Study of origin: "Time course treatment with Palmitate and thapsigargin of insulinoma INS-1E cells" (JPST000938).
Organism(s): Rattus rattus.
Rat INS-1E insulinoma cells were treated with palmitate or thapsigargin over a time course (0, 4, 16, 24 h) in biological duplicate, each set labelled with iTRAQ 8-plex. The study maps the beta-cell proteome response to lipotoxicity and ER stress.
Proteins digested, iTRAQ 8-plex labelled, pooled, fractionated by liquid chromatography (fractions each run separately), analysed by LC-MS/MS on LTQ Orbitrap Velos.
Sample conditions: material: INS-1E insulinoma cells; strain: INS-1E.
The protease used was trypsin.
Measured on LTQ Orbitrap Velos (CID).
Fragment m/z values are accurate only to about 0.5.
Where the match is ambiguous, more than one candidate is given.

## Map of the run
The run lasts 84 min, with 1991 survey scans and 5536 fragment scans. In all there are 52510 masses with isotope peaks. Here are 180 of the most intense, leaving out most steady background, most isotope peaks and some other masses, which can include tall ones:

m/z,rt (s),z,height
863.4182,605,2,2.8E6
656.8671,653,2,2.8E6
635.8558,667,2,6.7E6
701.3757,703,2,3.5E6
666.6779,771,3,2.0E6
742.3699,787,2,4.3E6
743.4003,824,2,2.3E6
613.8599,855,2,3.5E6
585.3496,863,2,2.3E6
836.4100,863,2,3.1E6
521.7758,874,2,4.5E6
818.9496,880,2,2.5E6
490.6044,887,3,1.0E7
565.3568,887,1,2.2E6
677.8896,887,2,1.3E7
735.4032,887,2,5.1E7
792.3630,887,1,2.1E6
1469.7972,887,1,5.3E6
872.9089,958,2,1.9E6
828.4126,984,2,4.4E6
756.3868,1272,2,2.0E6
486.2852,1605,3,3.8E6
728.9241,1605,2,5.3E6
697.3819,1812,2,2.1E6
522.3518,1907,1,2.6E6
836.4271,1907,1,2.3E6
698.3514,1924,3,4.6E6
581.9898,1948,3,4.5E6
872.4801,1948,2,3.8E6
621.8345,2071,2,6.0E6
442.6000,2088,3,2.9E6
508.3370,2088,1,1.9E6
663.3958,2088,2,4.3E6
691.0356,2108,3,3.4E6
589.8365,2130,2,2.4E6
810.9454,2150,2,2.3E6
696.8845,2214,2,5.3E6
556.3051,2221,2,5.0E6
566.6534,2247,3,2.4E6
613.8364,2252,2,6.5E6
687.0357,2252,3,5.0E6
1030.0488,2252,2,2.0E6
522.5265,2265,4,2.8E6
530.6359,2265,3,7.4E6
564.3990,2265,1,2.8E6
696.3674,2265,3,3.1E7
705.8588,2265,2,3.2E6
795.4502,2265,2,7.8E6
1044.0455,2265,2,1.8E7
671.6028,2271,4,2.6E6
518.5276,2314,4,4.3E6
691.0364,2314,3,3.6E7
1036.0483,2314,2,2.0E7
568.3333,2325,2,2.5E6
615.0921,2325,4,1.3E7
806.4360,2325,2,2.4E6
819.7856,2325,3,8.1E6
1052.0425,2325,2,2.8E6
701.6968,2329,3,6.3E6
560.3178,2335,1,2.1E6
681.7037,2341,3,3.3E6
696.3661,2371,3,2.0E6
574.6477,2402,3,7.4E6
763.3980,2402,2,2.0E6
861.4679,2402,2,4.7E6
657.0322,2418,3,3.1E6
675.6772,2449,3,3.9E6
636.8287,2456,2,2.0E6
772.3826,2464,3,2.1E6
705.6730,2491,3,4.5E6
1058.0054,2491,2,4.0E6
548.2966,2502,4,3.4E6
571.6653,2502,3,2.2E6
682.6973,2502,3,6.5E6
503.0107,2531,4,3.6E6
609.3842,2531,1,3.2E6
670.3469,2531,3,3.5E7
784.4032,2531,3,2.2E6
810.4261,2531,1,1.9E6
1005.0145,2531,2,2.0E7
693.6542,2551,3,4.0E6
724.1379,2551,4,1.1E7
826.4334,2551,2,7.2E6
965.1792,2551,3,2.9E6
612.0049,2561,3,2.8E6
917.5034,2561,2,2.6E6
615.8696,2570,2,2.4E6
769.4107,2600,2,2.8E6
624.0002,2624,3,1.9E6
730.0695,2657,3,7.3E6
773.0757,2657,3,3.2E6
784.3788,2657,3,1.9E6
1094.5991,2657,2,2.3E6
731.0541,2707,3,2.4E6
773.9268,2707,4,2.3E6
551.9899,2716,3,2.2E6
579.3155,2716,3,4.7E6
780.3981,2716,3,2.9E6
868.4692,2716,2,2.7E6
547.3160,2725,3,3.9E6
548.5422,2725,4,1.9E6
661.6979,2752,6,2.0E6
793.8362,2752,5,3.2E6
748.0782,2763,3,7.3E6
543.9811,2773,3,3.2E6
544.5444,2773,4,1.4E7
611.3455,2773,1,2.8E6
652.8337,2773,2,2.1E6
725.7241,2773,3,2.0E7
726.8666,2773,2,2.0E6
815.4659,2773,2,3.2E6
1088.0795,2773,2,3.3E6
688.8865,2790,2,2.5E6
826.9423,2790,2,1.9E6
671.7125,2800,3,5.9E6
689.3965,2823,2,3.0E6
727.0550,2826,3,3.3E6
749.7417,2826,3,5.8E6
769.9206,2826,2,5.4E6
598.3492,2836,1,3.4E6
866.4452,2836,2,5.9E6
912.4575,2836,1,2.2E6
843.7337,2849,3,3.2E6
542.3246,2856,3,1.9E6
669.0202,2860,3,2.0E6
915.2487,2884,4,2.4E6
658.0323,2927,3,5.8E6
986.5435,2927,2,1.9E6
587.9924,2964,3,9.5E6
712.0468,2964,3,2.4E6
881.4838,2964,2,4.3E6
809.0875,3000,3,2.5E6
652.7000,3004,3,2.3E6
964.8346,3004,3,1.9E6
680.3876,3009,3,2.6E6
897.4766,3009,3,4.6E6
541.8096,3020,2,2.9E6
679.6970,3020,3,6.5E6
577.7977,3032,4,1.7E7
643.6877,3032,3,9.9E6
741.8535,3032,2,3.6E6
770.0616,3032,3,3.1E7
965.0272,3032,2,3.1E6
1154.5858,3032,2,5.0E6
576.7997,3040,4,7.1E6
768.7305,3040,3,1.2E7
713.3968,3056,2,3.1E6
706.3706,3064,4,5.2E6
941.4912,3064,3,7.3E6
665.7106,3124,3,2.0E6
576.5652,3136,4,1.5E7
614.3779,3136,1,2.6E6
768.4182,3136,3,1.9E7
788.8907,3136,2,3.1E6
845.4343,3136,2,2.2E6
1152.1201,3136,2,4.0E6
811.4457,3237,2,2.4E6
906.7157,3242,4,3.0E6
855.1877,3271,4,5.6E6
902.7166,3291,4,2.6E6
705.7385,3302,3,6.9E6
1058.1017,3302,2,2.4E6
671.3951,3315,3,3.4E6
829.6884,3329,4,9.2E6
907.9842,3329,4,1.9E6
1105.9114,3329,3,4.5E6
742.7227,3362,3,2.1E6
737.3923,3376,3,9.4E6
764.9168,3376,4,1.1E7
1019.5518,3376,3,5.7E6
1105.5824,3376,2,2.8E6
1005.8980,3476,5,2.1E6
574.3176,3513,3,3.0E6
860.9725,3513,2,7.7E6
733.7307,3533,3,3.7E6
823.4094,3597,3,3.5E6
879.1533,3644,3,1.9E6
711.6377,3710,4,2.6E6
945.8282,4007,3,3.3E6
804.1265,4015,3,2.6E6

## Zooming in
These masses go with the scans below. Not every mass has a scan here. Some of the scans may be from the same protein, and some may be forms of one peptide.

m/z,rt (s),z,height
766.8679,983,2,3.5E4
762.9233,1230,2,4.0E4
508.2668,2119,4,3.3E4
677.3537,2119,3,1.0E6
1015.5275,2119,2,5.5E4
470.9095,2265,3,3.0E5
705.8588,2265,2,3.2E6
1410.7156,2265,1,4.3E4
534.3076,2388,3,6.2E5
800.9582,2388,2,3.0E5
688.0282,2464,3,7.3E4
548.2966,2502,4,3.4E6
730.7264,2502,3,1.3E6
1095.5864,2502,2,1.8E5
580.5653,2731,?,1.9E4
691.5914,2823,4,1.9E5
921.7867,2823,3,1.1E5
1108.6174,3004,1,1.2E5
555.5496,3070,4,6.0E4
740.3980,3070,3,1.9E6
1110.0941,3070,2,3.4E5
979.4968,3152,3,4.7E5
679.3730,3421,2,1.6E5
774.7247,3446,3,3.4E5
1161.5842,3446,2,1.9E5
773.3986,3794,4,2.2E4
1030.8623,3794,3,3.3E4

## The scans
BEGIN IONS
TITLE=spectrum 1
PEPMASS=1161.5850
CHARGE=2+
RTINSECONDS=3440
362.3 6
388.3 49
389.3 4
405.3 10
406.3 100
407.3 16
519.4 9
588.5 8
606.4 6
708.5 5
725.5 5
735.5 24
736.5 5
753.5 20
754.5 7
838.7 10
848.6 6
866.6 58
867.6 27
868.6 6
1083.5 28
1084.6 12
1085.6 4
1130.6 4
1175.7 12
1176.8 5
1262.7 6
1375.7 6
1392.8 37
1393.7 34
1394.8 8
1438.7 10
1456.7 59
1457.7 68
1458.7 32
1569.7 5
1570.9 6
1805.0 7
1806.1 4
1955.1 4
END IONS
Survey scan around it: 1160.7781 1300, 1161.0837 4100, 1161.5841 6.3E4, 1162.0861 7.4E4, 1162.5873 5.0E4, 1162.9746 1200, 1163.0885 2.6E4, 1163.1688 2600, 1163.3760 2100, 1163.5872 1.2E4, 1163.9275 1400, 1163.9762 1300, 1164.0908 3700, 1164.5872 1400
Candidate sequences:
* [iTRAQ8plex]-TISFIPPDGEFELM[Oxidation]SYR | 0.90
Source protein: AP-1 complex subunit mu-1 (Ap1m1, Q32Q06, Rattus norvegicus)
Fragment matches: 1262.7 (y10), 1456.7 (y12 +PP), 1569.7 (y13 +I), 406.3 (b1 +[iTRAQ8plex]-T), 519.4 (b2 +I), 606.4 (b3 +S), 753.5 (b4 +F), 866.6 (b5 +I), 1175.7 (b8 +PPD), 1130.6 (y9-NH3), 1438.7 (y12-H2O), 588.5 (b3-H2O), 735.5 (b4-H2O), 848.6 (b5-H2O), 725.5 (a4), 838.7 (a5), 407.3 (b1+i), 736.5 (b4-H2O+i), 754.5 (b4+i), 867.6 (b5+i), 1176.8 (b8+i)

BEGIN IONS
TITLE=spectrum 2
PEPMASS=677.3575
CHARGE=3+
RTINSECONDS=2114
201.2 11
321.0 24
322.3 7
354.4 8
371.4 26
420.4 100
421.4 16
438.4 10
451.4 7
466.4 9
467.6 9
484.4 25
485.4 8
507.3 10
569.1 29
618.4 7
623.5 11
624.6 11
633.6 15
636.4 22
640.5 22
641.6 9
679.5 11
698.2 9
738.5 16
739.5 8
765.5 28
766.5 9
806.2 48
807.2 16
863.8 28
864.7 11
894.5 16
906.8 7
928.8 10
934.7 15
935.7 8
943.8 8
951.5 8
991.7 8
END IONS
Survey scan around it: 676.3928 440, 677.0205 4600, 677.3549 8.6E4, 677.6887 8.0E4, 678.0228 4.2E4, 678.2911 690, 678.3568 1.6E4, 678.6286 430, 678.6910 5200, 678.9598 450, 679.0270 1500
Candidate sequences:
* [iTRAQ8plex]-DSEEEGAGPVDRLPVR | 0.90
Source protein: RING-type E3 ubiquitin transferase (Pja1, A0A8I6AEG5, Rattus norvegicus)
Fragment matches: 371.4 (y3 +PVR), 484.4 (y4 +L), 640.5 (y5 +R), 321.0 (y5²⁺), 569.1 (y11²⁺), 633.6 (y12²⁺ +E), 698.2 (y13²⁺ +E), 806.2 (y15²⁺ +SE), 420.4 (b1 +[iTRAQ8plex]-D), 507.3 (b2 +S), 636.4 (b3 +E), 765.5 (b4 +E), 894.5 (b5 +E), 951.5 (b6 +G), 928.8 (b15²⁺), 466.4 (y4-H2O), 623.5 (y5-NH3), 738.5 (y6-NH3), 934.7 (y8-NH3), 991.7 (y9-NH3), 618.4 (b3-H2O), 421.4 (b1+i), 485.4 (y4+i), 641.6 (y5+i), 739.5 (y6-NH3+i), 766.5 (b4+i), 935.7 (y8-NH3+i)

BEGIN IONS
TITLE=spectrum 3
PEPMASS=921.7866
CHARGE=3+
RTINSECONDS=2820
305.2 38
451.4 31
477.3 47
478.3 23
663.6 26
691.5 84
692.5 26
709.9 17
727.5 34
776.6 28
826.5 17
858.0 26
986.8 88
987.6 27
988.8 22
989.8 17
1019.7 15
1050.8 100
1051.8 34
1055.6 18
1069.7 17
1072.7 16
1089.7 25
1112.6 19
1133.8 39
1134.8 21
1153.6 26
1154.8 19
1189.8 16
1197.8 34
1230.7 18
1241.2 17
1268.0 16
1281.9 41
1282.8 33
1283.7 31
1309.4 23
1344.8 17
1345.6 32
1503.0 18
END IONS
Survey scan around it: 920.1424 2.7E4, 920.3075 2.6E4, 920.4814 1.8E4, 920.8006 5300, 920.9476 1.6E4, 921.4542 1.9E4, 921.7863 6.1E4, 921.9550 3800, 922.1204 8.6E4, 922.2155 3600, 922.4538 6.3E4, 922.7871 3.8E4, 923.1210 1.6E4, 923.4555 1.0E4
Candidate sequences:
* [iTRAQ8plex]-GDVDM[Oxidation]SEVEHFMPILM[Dioxidation]EK[iTRAQ8plex] | 0.30
* [iTRAQ8plex]-GDVDM[Oxidation]SEVEHFM[Dioxidation]PILMEK[iTRAQ8plex] | 0.05
The fragments leave the site open.
Source protein: AP-1 complex subunit mu-1 (Ap1m1, Q32Q06, Rattus norvegicus), if the peptide is right
Fragment matches, assuming the first: 451.4 (y1 +K[iTRAQ8plex]), 1197.8 (y7), 1344.8 (y8 +F), 477.3 (b2 +[iTRAQ8plex]-GD), 691.5 (b4 +VD), 1153.6 (b8), 663.6 (a4), 692.5 (b4+i)

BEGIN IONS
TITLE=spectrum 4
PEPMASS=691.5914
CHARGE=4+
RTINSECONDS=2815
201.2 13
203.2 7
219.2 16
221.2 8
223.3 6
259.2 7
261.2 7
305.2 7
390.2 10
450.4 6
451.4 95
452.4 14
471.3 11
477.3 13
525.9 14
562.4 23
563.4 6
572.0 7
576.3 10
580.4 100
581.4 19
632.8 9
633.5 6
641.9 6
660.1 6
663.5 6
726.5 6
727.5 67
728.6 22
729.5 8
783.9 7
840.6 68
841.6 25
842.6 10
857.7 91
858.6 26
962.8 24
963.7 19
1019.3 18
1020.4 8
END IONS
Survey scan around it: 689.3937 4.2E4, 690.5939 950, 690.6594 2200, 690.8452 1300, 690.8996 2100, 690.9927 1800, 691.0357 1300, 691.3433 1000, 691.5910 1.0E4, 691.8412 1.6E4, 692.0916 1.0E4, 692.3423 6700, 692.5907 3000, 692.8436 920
Candidate sequences:
* [iTRAQ8plex]-GDVDMSEVEHFM[Dioxidation]PILM[Oxidation]EK[iTRAQ8plex] | 0.25
* [iTRAQ8plex]-GDVDM[Dioxidation]SEVEHFMPILM[Oxidation]EK[iTRAQ8plex] | 0.15
The fragments leave the site open.
Source protein: AP-1 complex subunit mu-1 (Ap1m1, Q32Q06, Rattus norvegicus), if the peptide is right
Fragment matches, assuming the first: 451.4 (y1 +K[iTRAQ8plex]), 580.4 (y2 +E), 727.5 (y3 +M[Oxidation]), 840.6 (y4 +L), 525.9 (y6²⁺ +PI), 477.3 (b2 +[iTRAQ8plex]-GD), 857.7 (b12²⁺), 1019.3 (b15²⁺ +PIL), 562.4 (y2-H2O), 663.5 (a4), 576.3 (b3 or y11³⁺), 962.8 (b14²⁺ or y13-H2O²⁺), 452.4 (y1+i), 581.4 (y2+i), 728.6 (y3+i), 841.6 (y4+i)

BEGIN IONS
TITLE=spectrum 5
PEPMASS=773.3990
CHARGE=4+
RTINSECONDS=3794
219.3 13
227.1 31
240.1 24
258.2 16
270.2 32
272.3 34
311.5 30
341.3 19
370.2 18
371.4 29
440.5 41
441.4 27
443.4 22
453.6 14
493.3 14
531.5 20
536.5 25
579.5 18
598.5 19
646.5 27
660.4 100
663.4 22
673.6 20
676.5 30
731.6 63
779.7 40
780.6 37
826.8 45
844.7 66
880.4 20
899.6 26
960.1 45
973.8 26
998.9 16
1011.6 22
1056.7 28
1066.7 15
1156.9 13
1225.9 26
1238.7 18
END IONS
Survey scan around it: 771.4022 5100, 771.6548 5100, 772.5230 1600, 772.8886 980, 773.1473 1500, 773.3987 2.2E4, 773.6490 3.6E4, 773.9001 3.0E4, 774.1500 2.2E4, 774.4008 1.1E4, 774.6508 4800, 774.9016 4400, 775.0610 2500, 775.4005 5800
Candidate sequences:
* [iTRAQ8plex]-LIEAIEQAELDSEC[Carbamidomethyl]YSRPELPAPR | 0.90
Source protein: Phosphatidylinositol 3-kinase regulatory subunit beta (Pik3r2, A6KA00, Rattus norvegicus)
Fragment matches: 272.3 (y2 +PR), 440.5 (y4 +PA), 779.7 (y7 +PEL), 673.6 (y11²⁺), 960.1 (y16²⁺), 531.5 (b2 +[iTRAQ8plex]-LI), 731.6 (b4 +EA), 844.7 (b5 +I), 973.8 (b6 +E), 1156.9 (b17²⁺), 536.5 (y5-NH3), 826.8 (b5-H2O)

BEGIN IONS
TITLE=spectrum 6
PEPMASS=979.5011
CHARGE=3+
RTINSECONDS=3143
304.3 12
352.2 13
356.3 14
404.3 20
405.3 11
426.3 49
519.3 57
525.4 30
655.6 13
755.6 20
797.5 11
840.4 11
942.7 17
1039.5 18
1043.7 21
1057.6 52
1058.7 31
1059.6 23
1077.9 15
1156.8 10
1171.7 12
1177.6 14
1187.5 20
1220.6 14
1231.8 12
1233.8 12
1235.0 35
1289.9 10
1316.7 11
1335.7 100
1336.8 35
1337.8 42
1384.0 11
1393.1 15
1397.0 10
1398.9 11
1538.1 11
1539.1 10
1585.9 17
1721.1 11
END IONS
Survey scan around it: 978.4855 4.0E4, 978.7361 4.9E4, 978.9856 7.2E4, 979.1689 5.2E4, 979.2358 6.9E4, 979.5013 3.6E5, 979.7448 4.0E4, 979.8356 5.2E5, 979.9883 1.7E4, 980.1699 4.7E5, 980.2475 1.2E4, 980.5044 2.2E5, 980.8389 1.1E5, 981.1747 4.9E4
Candidate sequences:
* [iTRAQ8plex]-VDFEFDYDGPLM[Oxidation]K[iTRAQ8plex]TEVPGPR | 0.99
Source protein: 4-aminobutyrate aminotransferase, mitochondrial (Abat, P50554, Rattus norvegicus)
Fragment matches: 426.3 (y4), 525.4 (y5 +V), 755.6 (y7 +TE), 404.3 (b1 +[iTRAQ8plex]-V), 519.3 (b2 +D), 942.7 (b5 +FEF), 1057.6 (b6 +D), 1220.6 (b7 +Y), 1335.7 (b8 +D), 1316.7 (y9-H2O), 1039.5 (b6-H2O), 1058.7 (b6+i), 1336.8 (b8+i)

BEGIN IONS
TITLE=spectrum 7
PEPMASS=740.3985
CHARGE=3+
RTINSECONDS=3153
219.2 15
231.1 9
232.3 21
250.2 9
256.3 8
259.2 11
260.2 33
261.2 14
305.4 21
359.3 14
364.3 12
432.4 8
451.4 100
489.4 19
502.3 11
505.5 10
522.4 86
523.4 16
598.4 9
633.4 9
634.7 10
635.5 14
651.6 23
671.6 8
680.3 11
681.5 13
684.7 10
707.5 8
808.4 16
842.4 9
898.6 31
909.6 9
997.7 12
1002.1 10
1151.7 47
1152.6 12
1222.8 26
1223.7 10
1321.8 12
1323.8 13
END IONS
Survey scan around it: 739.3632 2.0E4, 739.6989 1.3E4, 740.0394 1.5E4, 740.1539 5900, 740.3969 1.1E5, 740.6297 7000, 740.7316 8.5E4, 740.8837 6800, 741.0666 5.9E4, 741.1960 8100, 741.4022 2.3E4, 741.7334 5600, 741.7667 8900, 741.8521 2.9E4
Candidate sequences:
* [iTRAQ8plex]-ALTEDGFLAVC[Carbamidomethyl]SEAK[iTRAQ8plex] | 0.99
Source protein: Asparagine synthetase [glutamine-hydrolyzing] (Asns, P49088, Rattus norvegicus)
Fragment matches: 451.4 (y1 +K[iTRAQ8plex]), 522.4 (y2 +A), 651.6 (y3 +E), 898.6 (y5 +C[Carbamidomethyl]S), 997.7 (y6 +V), 489.4 (b2 +[iTRAQ8plex]-AL), 1151.7 (b8), 1222.8 (b9 +A), 1321.8 (b10 +V), 633.4 (y3-H2O), 684.7 (y10-H2O²⁺), 523.4 (y2+i), 1152.6 (b8+i), 1223.7 (b9+i)

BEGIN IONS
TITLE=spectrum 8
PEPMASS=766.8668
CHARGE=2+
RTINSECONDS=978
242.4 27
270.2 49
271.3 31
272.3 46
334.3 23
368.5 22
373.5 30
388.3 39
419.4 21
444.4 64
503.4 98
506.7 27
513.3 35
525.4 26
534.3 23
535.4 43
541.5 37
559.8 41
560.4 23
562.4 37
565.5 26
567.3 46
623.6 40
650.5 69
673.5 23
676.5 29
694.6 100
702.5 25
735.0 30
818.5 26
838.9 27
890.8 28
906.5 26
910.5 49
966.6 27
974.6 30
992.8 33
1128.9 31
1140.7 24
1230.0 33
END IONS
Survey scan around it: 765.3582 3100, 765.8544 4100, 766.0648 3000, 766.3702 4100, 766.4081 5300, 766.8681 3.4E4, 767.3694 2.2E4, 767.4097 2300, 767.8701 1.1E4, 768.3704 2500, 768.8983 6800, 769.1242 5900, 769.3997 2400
Candidate sequences:
* [iTRAQ8plex]-M[Oxidation]DYEDDRLR | 0.99
Source protein: Matrin-3 (Matr3, P43244, Rattus norvegicus)
Fragment matches: 444.4 (y3 +RLR), 966.6 (y7), 541.5 (y8²⁺ +D), 567.3 (b2 +[iTRAQ8plex]-M[Oxidation]D), 974.6 (b5 +YED), 623.6 (b7²⁺ +DR), 270.2 (y2-H2O), 702.5 (a3)

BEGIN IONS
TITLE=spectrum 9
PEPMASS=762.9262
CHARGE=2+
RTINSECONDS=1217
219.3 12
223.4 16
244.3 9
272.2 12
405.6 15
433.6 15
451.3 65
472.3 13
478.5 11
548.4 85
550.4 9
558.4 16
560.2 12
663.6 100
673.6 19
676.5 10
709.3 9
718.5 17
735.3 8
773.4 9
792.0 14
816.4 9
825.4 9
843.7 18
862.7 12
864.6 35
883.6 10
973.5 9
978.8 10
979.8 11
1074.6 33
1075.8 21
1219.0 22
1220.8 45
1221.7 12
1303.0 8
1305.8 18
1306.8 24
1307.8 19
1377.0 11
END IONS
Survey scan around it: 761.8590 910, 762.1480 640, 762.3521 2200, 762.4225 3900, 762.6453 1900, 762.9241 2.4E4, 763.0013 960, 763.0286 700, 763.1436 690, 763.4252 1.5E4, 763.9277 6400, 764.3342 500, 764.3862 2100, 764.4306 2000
Candidate sequences: not identified

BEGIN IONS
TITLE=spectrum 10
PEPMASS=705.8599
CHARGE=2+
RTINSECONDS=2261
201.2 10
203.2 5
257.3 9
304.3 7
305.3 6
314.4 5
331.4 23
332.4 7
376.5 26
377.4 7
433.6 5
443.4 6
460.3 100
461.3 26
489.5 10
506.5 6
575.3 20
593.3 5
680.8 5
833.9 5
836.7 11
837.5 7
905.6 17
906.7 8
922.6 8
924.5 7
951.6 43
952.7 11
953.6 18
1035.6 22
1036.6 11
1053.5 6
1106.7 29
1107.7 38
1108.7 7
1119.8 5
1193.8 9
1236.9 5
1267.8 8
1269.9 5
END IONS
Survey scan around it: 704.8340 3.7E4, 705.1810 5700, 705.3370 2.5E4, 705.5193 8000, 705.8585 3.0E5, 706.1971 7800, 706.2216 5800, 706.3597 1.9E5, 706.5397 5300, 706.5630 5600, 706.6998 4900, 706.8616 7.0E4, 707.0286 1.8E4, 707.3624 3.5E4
Candidate sequences:
* [iTRAQ8plex]-ALW[Dioxidation]EDEGVR | 0.90
Source protein: Guanine nucleotide-binding protein G(s) subunit alpha isoforms short (Gnas, P63095, Rattus norvegicus)
Fragment matches: 331.4 (y3 +GVR), 460.3 (y4 +E), 575.3 (y5 +D), 922.6 (y7 +W[Dioxidation]E), 1035.6 (y8 +L), 376.5 (b1 +[iTRAQ8plex]-A), 489.5 (b2 +L), 836.7 (b4 +W[Dioxidation]E), 951.6 (b5 +D), 1236.9 (b8 +EGV), 257.3 (y2-NH3), 314.4 (y3-NH3), 443.4 (y4-NH3), 905.6 (y7-NH3), 1119.8 (b7-H2O), 377.4 (b1+i), 461.3 (y4+i), 837.5 (b4+i), 906.7 (y7-NH3+i), 952.7 (b5+i), 1036.6 (y8+i)

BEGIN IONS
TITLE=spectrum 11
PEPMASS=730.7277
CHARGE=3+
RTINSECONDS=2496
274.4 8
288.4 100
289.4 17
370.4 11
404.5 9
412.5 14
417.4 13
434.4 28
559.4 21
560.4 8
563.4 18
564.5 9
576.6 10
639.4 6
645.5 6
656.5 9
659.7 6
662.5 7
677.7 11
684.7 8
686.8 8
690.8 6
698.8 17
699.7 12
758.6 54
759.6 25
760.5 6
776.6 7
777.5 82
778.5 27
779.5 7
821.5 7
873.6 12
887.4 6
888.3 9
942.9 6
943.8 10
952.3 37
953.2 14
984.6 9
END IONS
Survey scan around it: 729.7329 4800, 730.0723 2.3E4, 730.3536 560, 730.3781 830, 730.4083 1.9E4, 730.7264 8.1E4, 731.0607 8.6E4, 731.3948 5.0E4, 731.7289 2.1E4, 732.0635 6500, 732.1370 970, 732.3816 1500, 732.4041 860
Candidate sequences:
* [iTRAQ8plex]-EEVDVRREDLVEEIR | 0.99
Source protein: Histidine--tRNA ligase, cytoplasmic (Hars1, Q4QQV4, Rattus norvegicus)
Fragment matches: 288.4 (y2 +IR), 417.4 (y3 +E), 645.5 (y5 +VE), 758.6 (y6 +L), 873.6 (y7 +D), 434.4 (b1 +[iTRAQ8plex]-E), 563.4 (b2 +E), 662.5 (b3 +V), 777.5 (b4 +D), 659.7 (b8²⁺), 952.3 (b13²⁺), 984.6 (y8-H2O), 759.6 (y6+i), 778.5 (b4+i)

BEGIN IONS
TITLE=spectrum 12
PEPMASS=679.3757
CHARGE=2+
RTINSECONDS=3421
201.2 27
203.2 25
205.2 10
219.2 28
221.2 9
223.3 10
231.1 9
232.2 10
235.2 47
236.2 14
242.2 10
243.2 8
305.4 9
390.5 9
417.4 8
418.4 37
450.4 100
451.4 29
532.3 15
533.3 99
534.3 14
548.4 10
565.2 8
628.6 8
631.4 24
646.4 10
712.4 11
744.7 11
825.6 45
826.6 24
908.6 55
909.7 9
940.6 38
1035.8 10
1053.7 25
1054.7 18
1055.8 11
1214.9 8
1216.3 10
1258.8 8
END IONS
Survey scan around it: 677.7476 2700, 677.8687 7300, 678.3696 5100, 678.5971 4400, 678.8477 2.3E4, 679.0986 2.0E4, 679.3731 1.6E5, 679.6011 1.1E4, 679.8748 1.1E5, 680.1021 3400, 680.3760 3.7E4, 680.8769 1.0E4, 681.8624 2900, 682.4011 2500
Candidate sequences:
* [iTRAQ8plex]-IDLFDFQR | 0.99
Source protein: F-box/LRR-repeat protein 20 (Fbxl20, Q9QZH7, Rattus norvegicus)
Fragment matches: 450.4 (y3 +FQR), 565.2 (y4 +D), 712.4 (y5 +F), 825.6 (y6 +L), 940.6 (y7 +D), 418.4 (b1 +[iTRAQ8plex]-I), 533.3 (b2 +D), 646.4 (b3 +L), 908.6 (b5 +FD), 548.4 (y4-NH3), 628.6 (b3-H2O), 390.5 (a1), 451.4 (y3+i), 534.3 (b2+i), 826.6 (y6+i), 909.7 (b5+i)

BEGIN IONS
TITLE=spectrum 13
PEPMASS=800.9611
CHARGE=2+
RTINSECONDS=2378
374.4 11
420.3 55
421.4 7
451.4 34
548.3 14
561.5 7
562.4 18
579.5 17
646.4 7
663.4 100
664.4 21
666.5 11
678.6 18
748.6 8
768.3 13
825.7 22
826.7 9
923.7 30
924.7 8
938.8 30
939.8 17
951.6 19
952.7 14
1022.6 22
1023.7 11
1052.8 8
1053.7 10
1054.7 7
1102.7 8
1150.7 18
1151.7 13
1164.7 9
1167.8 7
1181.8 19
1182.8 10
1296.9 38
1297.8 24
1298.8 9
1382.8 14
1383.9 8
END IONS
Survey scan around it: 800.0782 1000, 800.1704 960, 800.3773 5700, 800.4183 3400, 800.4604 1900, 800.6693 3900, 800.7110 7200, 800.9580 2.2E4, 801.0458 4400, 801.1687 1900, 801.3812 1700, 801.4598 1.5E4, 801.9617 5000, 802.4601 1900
Candidate sequences:
* [iTRAQ8plex]-DQDIFVQK[iTRAQ8plex] | 0.99
Source protein: Biliverdin reductase A (Blvra, P46844, Rattus norvegicus)
Fragment matches: 451.4 (y1 +K[iTRAQ8plex]), 579.5 (y2 +Q), 678.6 (y3 +V), 825.7 (y4 +F), 938.8 (y5 +I), 1053.7 (y6 +D), 1181.8 (y7 +Q), 420.3 (b1 +[iTRAQ8plex]-D), 548.3 (b2 +Q), 663.4 (b3 +D), 923.7 (b5 +IF), 1022.6 (b6 +V), 1150.7 (b7 +Q), 561.5 (y2-H2O), 562.4 (y2-NH3), 1164.7 (y7-NH3), 646.4 (b3-NH3), 421.4 (b1+i), 664.4 (b3+i), 826.7 (y4+i), 924.7 (b5+i), 939.8 (y5+i), 1023.7 (b6+i), 1054.7 (y6+i), 1151.7 (b7+i), 1182.8 (y7+i)

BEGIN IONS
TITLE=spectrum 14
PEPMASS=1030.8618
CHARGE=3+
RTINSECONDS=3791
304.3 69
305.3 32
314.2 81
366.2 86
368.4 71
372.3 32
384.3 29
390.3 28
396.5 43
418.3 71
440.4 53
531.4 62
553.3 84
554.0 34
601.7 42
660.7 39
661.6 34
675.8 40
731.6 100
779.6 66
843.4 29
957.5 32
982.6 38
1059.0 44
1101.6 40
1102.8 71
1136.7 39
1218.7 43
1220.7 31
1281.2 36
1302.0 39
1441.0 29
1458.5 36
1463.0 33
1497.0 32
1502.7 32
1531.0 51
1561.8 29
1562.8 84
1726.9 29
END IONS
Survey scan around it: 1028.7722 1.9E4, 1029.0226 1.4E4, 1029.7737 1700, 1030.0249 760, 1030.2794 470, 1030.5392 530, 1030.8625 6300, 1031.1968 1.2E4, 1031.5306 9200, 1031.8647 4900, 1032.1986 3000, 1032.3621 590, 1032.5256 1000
Same neutral mass as scan 5, at another charge and at about the same time. The peaks in common include that scan's b2, b4, y4 and y7.
Candidate sequences:
* [iTRAQ8plex]-LIEAIEQAELDSEC[Carbamidomethyl]YSRPELPAPR | 0.99
Source protein: Phosphatidylinositol 3-kinase regulatory subunit beta (Pik3r2, A6KA00, Rattus norvegicus)
Fragment matches: 440.4 (y4), 553.3 (y5 +L), 779.6 (y7 +PE), 1561.8 (y13), 418.3 (b1 +[iTRAQ8plex]-L), 531.4 (b2 +I), 660.7 (b3 +E), 731.6 (b4 +A), 1101.6 (b7 +IEQ), 1302.0 (b9 +AE), 390.3 (y7²⁺ or a1)

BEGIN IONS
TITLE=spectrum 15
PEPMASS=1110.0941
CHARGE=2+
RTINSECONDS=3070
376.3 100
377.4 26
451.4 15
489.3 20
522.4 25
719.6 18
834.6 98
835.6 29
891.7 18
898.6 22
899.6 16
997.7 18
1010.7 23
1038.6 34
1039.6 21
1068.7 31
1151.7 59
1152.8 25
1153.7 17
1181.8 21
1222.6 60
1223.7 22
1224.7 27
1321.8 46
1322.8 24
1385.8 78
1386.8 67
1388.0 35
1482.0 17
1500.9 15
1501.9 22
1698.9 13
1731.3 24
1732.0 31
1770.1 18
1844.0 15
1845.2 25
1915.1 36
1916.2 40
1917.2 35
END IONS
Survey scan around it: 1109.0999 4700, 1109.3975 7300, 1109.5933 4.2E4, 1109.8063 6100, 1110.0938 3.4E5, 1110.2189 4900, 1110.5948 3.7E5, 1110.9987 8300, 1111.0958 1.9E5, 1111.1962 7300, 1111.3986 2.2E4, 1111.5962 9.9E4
Same neutral mass as scan 7, in a different charge state. The peaks in common include that scan's b2, b8, b9, b10, y1, y2, y5 and y6.
Candidate sequences:
* [iTRAQ8plex]-ALTEDGFLAVC[Carbamidomethyl]SEAK[iTRAQ8plex] | 0.99
Source protein: Asparagine synthetase [glutamine-hydrolyzing] (Asns, P49088, Rattus norvegicus)
Fragment matches: 451.4 (y1 +K[iTRAQ8plex]), 522.4 (y2 +A), 898.6 (y5 +C[Carbamidomethyl]SE), 997.7 (y6 +V), 1068.7 (y7 +A), 1181.8 (y8 +L), 1385.8 (y10 +GF), 1500.9 (y11 +D), 1844.0 (y14 +LTE), 376.3 (b1 +[iTRAQ8plex]-A), 489.3 (b2 +L), 719.6 (b4 +TE), 834.6 (b5 +D), 891.7 (b6 +G), 1038.6 (b7 +F), 1151.7 (b8 +L), 1222.6 (b9 +A), 1321.8 (b10 +V), 1482.0 (b11 +C[Carbamidomethyl]), 1010.7 (a7), 377.4 (b1+i), 835.6 (b5+i), 899.6 (y5+i), 1039.6 (b7+i), 1152.8 (b8+i), 1223.7 (b9+i), 1322.8 (b10+i), 1386.8 (y10+i)

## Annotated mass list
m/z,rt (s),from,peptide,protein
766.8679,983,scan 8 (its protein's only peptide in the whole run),[iTRAQ8plex]-M[Oxidation]DYEDDRLR,Matr3 (rests on one peptide)
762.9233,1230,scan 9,not assigned,-
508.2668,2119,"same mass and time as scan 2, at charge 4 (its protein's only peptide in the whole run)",[iTRAQ8plex]-DSEEEGAGPVDRLPVR,Pja1 (rests on one peptide)
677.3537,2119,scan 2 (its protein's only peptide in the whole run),[iTRAQ8plex]-DSEEEGAGPVDRLPVR,Pja1 (rests on one peptide)
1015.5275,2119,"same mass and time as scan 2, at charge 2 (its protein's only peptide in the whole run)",[iTRAQ8plex]-DSEEEGAGPVDRLPVR,Pja1 (rests on one peptide)
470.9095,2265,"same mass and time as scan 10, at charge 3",[iTRAQ8plex]-ALW[Dioxidation]EDEGVR,Gnas
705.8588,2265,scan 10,[iTRAQ8plex]-ALW[Dioxidation]EDEGVR,Gnas
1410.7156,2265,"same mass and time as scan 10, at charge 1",[iTRAQ8plex]-ALW[Dioxidation]EDEGVR,Gnas
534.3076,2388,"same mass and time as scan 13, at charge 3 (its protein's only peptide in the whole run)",[iTRAQ8plex]-DQDIFVQK[iTRAQ8plex],Blvra (rests on one peptide)
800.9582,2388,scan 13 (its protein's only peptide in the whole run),[iTRAQ8plex]-DQDIFVQK[iTRAQ8plex],Blvra (rests on one peptide)
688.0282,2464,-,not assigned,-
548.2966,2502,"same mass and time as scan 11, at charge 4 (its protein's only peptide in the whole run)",[iTRAQ8plex]-EEVDVRREDLVEEIR,Hars1 (rests on one peptide)
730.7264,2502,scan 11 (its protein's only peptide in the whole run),[iTRAQ8plex]-EEVDVRREDLVEEIR,Hars1 (rests on one peptide)
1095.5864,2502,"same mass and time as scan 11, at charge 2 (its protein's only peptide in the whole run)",[iTRAQ8plex]-EEVDVRREDLVEEIR,Hars1 (rests on one peptide)
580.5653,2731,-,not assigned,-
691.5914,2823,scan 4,[iTRAQ8plex]-GDVDMSEVEHFM[Dioxidation]PILM[Oxidation]EK[iTRAQ8plex] (only a guess),"Ap1m1, if the peptide is right"
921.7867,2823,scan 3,[iTRAQ8plex]-GDVDM[Oxidation]SEVEHFMPILM[Dioxidation]EK[iTRAQ8plex] (only a guess),"Ap1m1, if the peptide is right"
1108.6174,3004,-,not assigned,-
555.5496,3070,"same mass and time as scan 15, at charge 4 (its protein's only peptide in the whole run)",[iTRAQ8plex]-ALTEDGFLAVC[Carbamidomethyl]SEAK[iTRAQ8plex],Asns (rests on one peptide)
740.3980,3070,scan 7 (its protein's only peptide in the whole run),[iTRAQ8plex]-ALTEDGFLAVC[Carbamidomethyl]SEAK[iTRAQ8plex],Asns (rests on one peptide)
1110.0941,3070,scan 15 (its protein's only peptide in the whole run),[iTRAQ8plex]-ALTEDGFLAVC[Carbamidomethyl]SEAK[iTRAQ8plex],Asns (rests on one peptide)
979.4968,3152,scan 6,[iTRAQ8plex]-VDFEFDYDGPLM[Oxidation]K[iTRAQ8plex]TEVPGPR,Abat
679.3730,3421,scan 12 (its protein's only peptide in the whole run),[iTRAQ8plex]-IDLFDFQR,Fbxl20 (rests on one peptide)
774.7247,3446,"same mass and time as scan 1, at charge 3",[iTRAQ8plex]-TISFIPPDGEFELM[Oxidation]SYR,Ap1m1
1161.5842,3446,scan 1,[iTRAQ8plex]-TISFIPPDGEFELM[Oxidation]SYR,Ap1m1
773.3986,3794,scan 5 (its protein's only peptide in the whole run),[iTRAQ8plex]-LIEAIEQAELDSEC[Carbamidomethyl]YSRPELPAPR,Pik3r2 (rests on one peptide)
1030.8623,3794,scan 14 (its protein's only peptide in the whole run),[iTRAQ8plex]-LIEAIEQAELDSEC[Carbamidomethyl]YSRPELPAPR,Pik3r2 (rests on one peptide)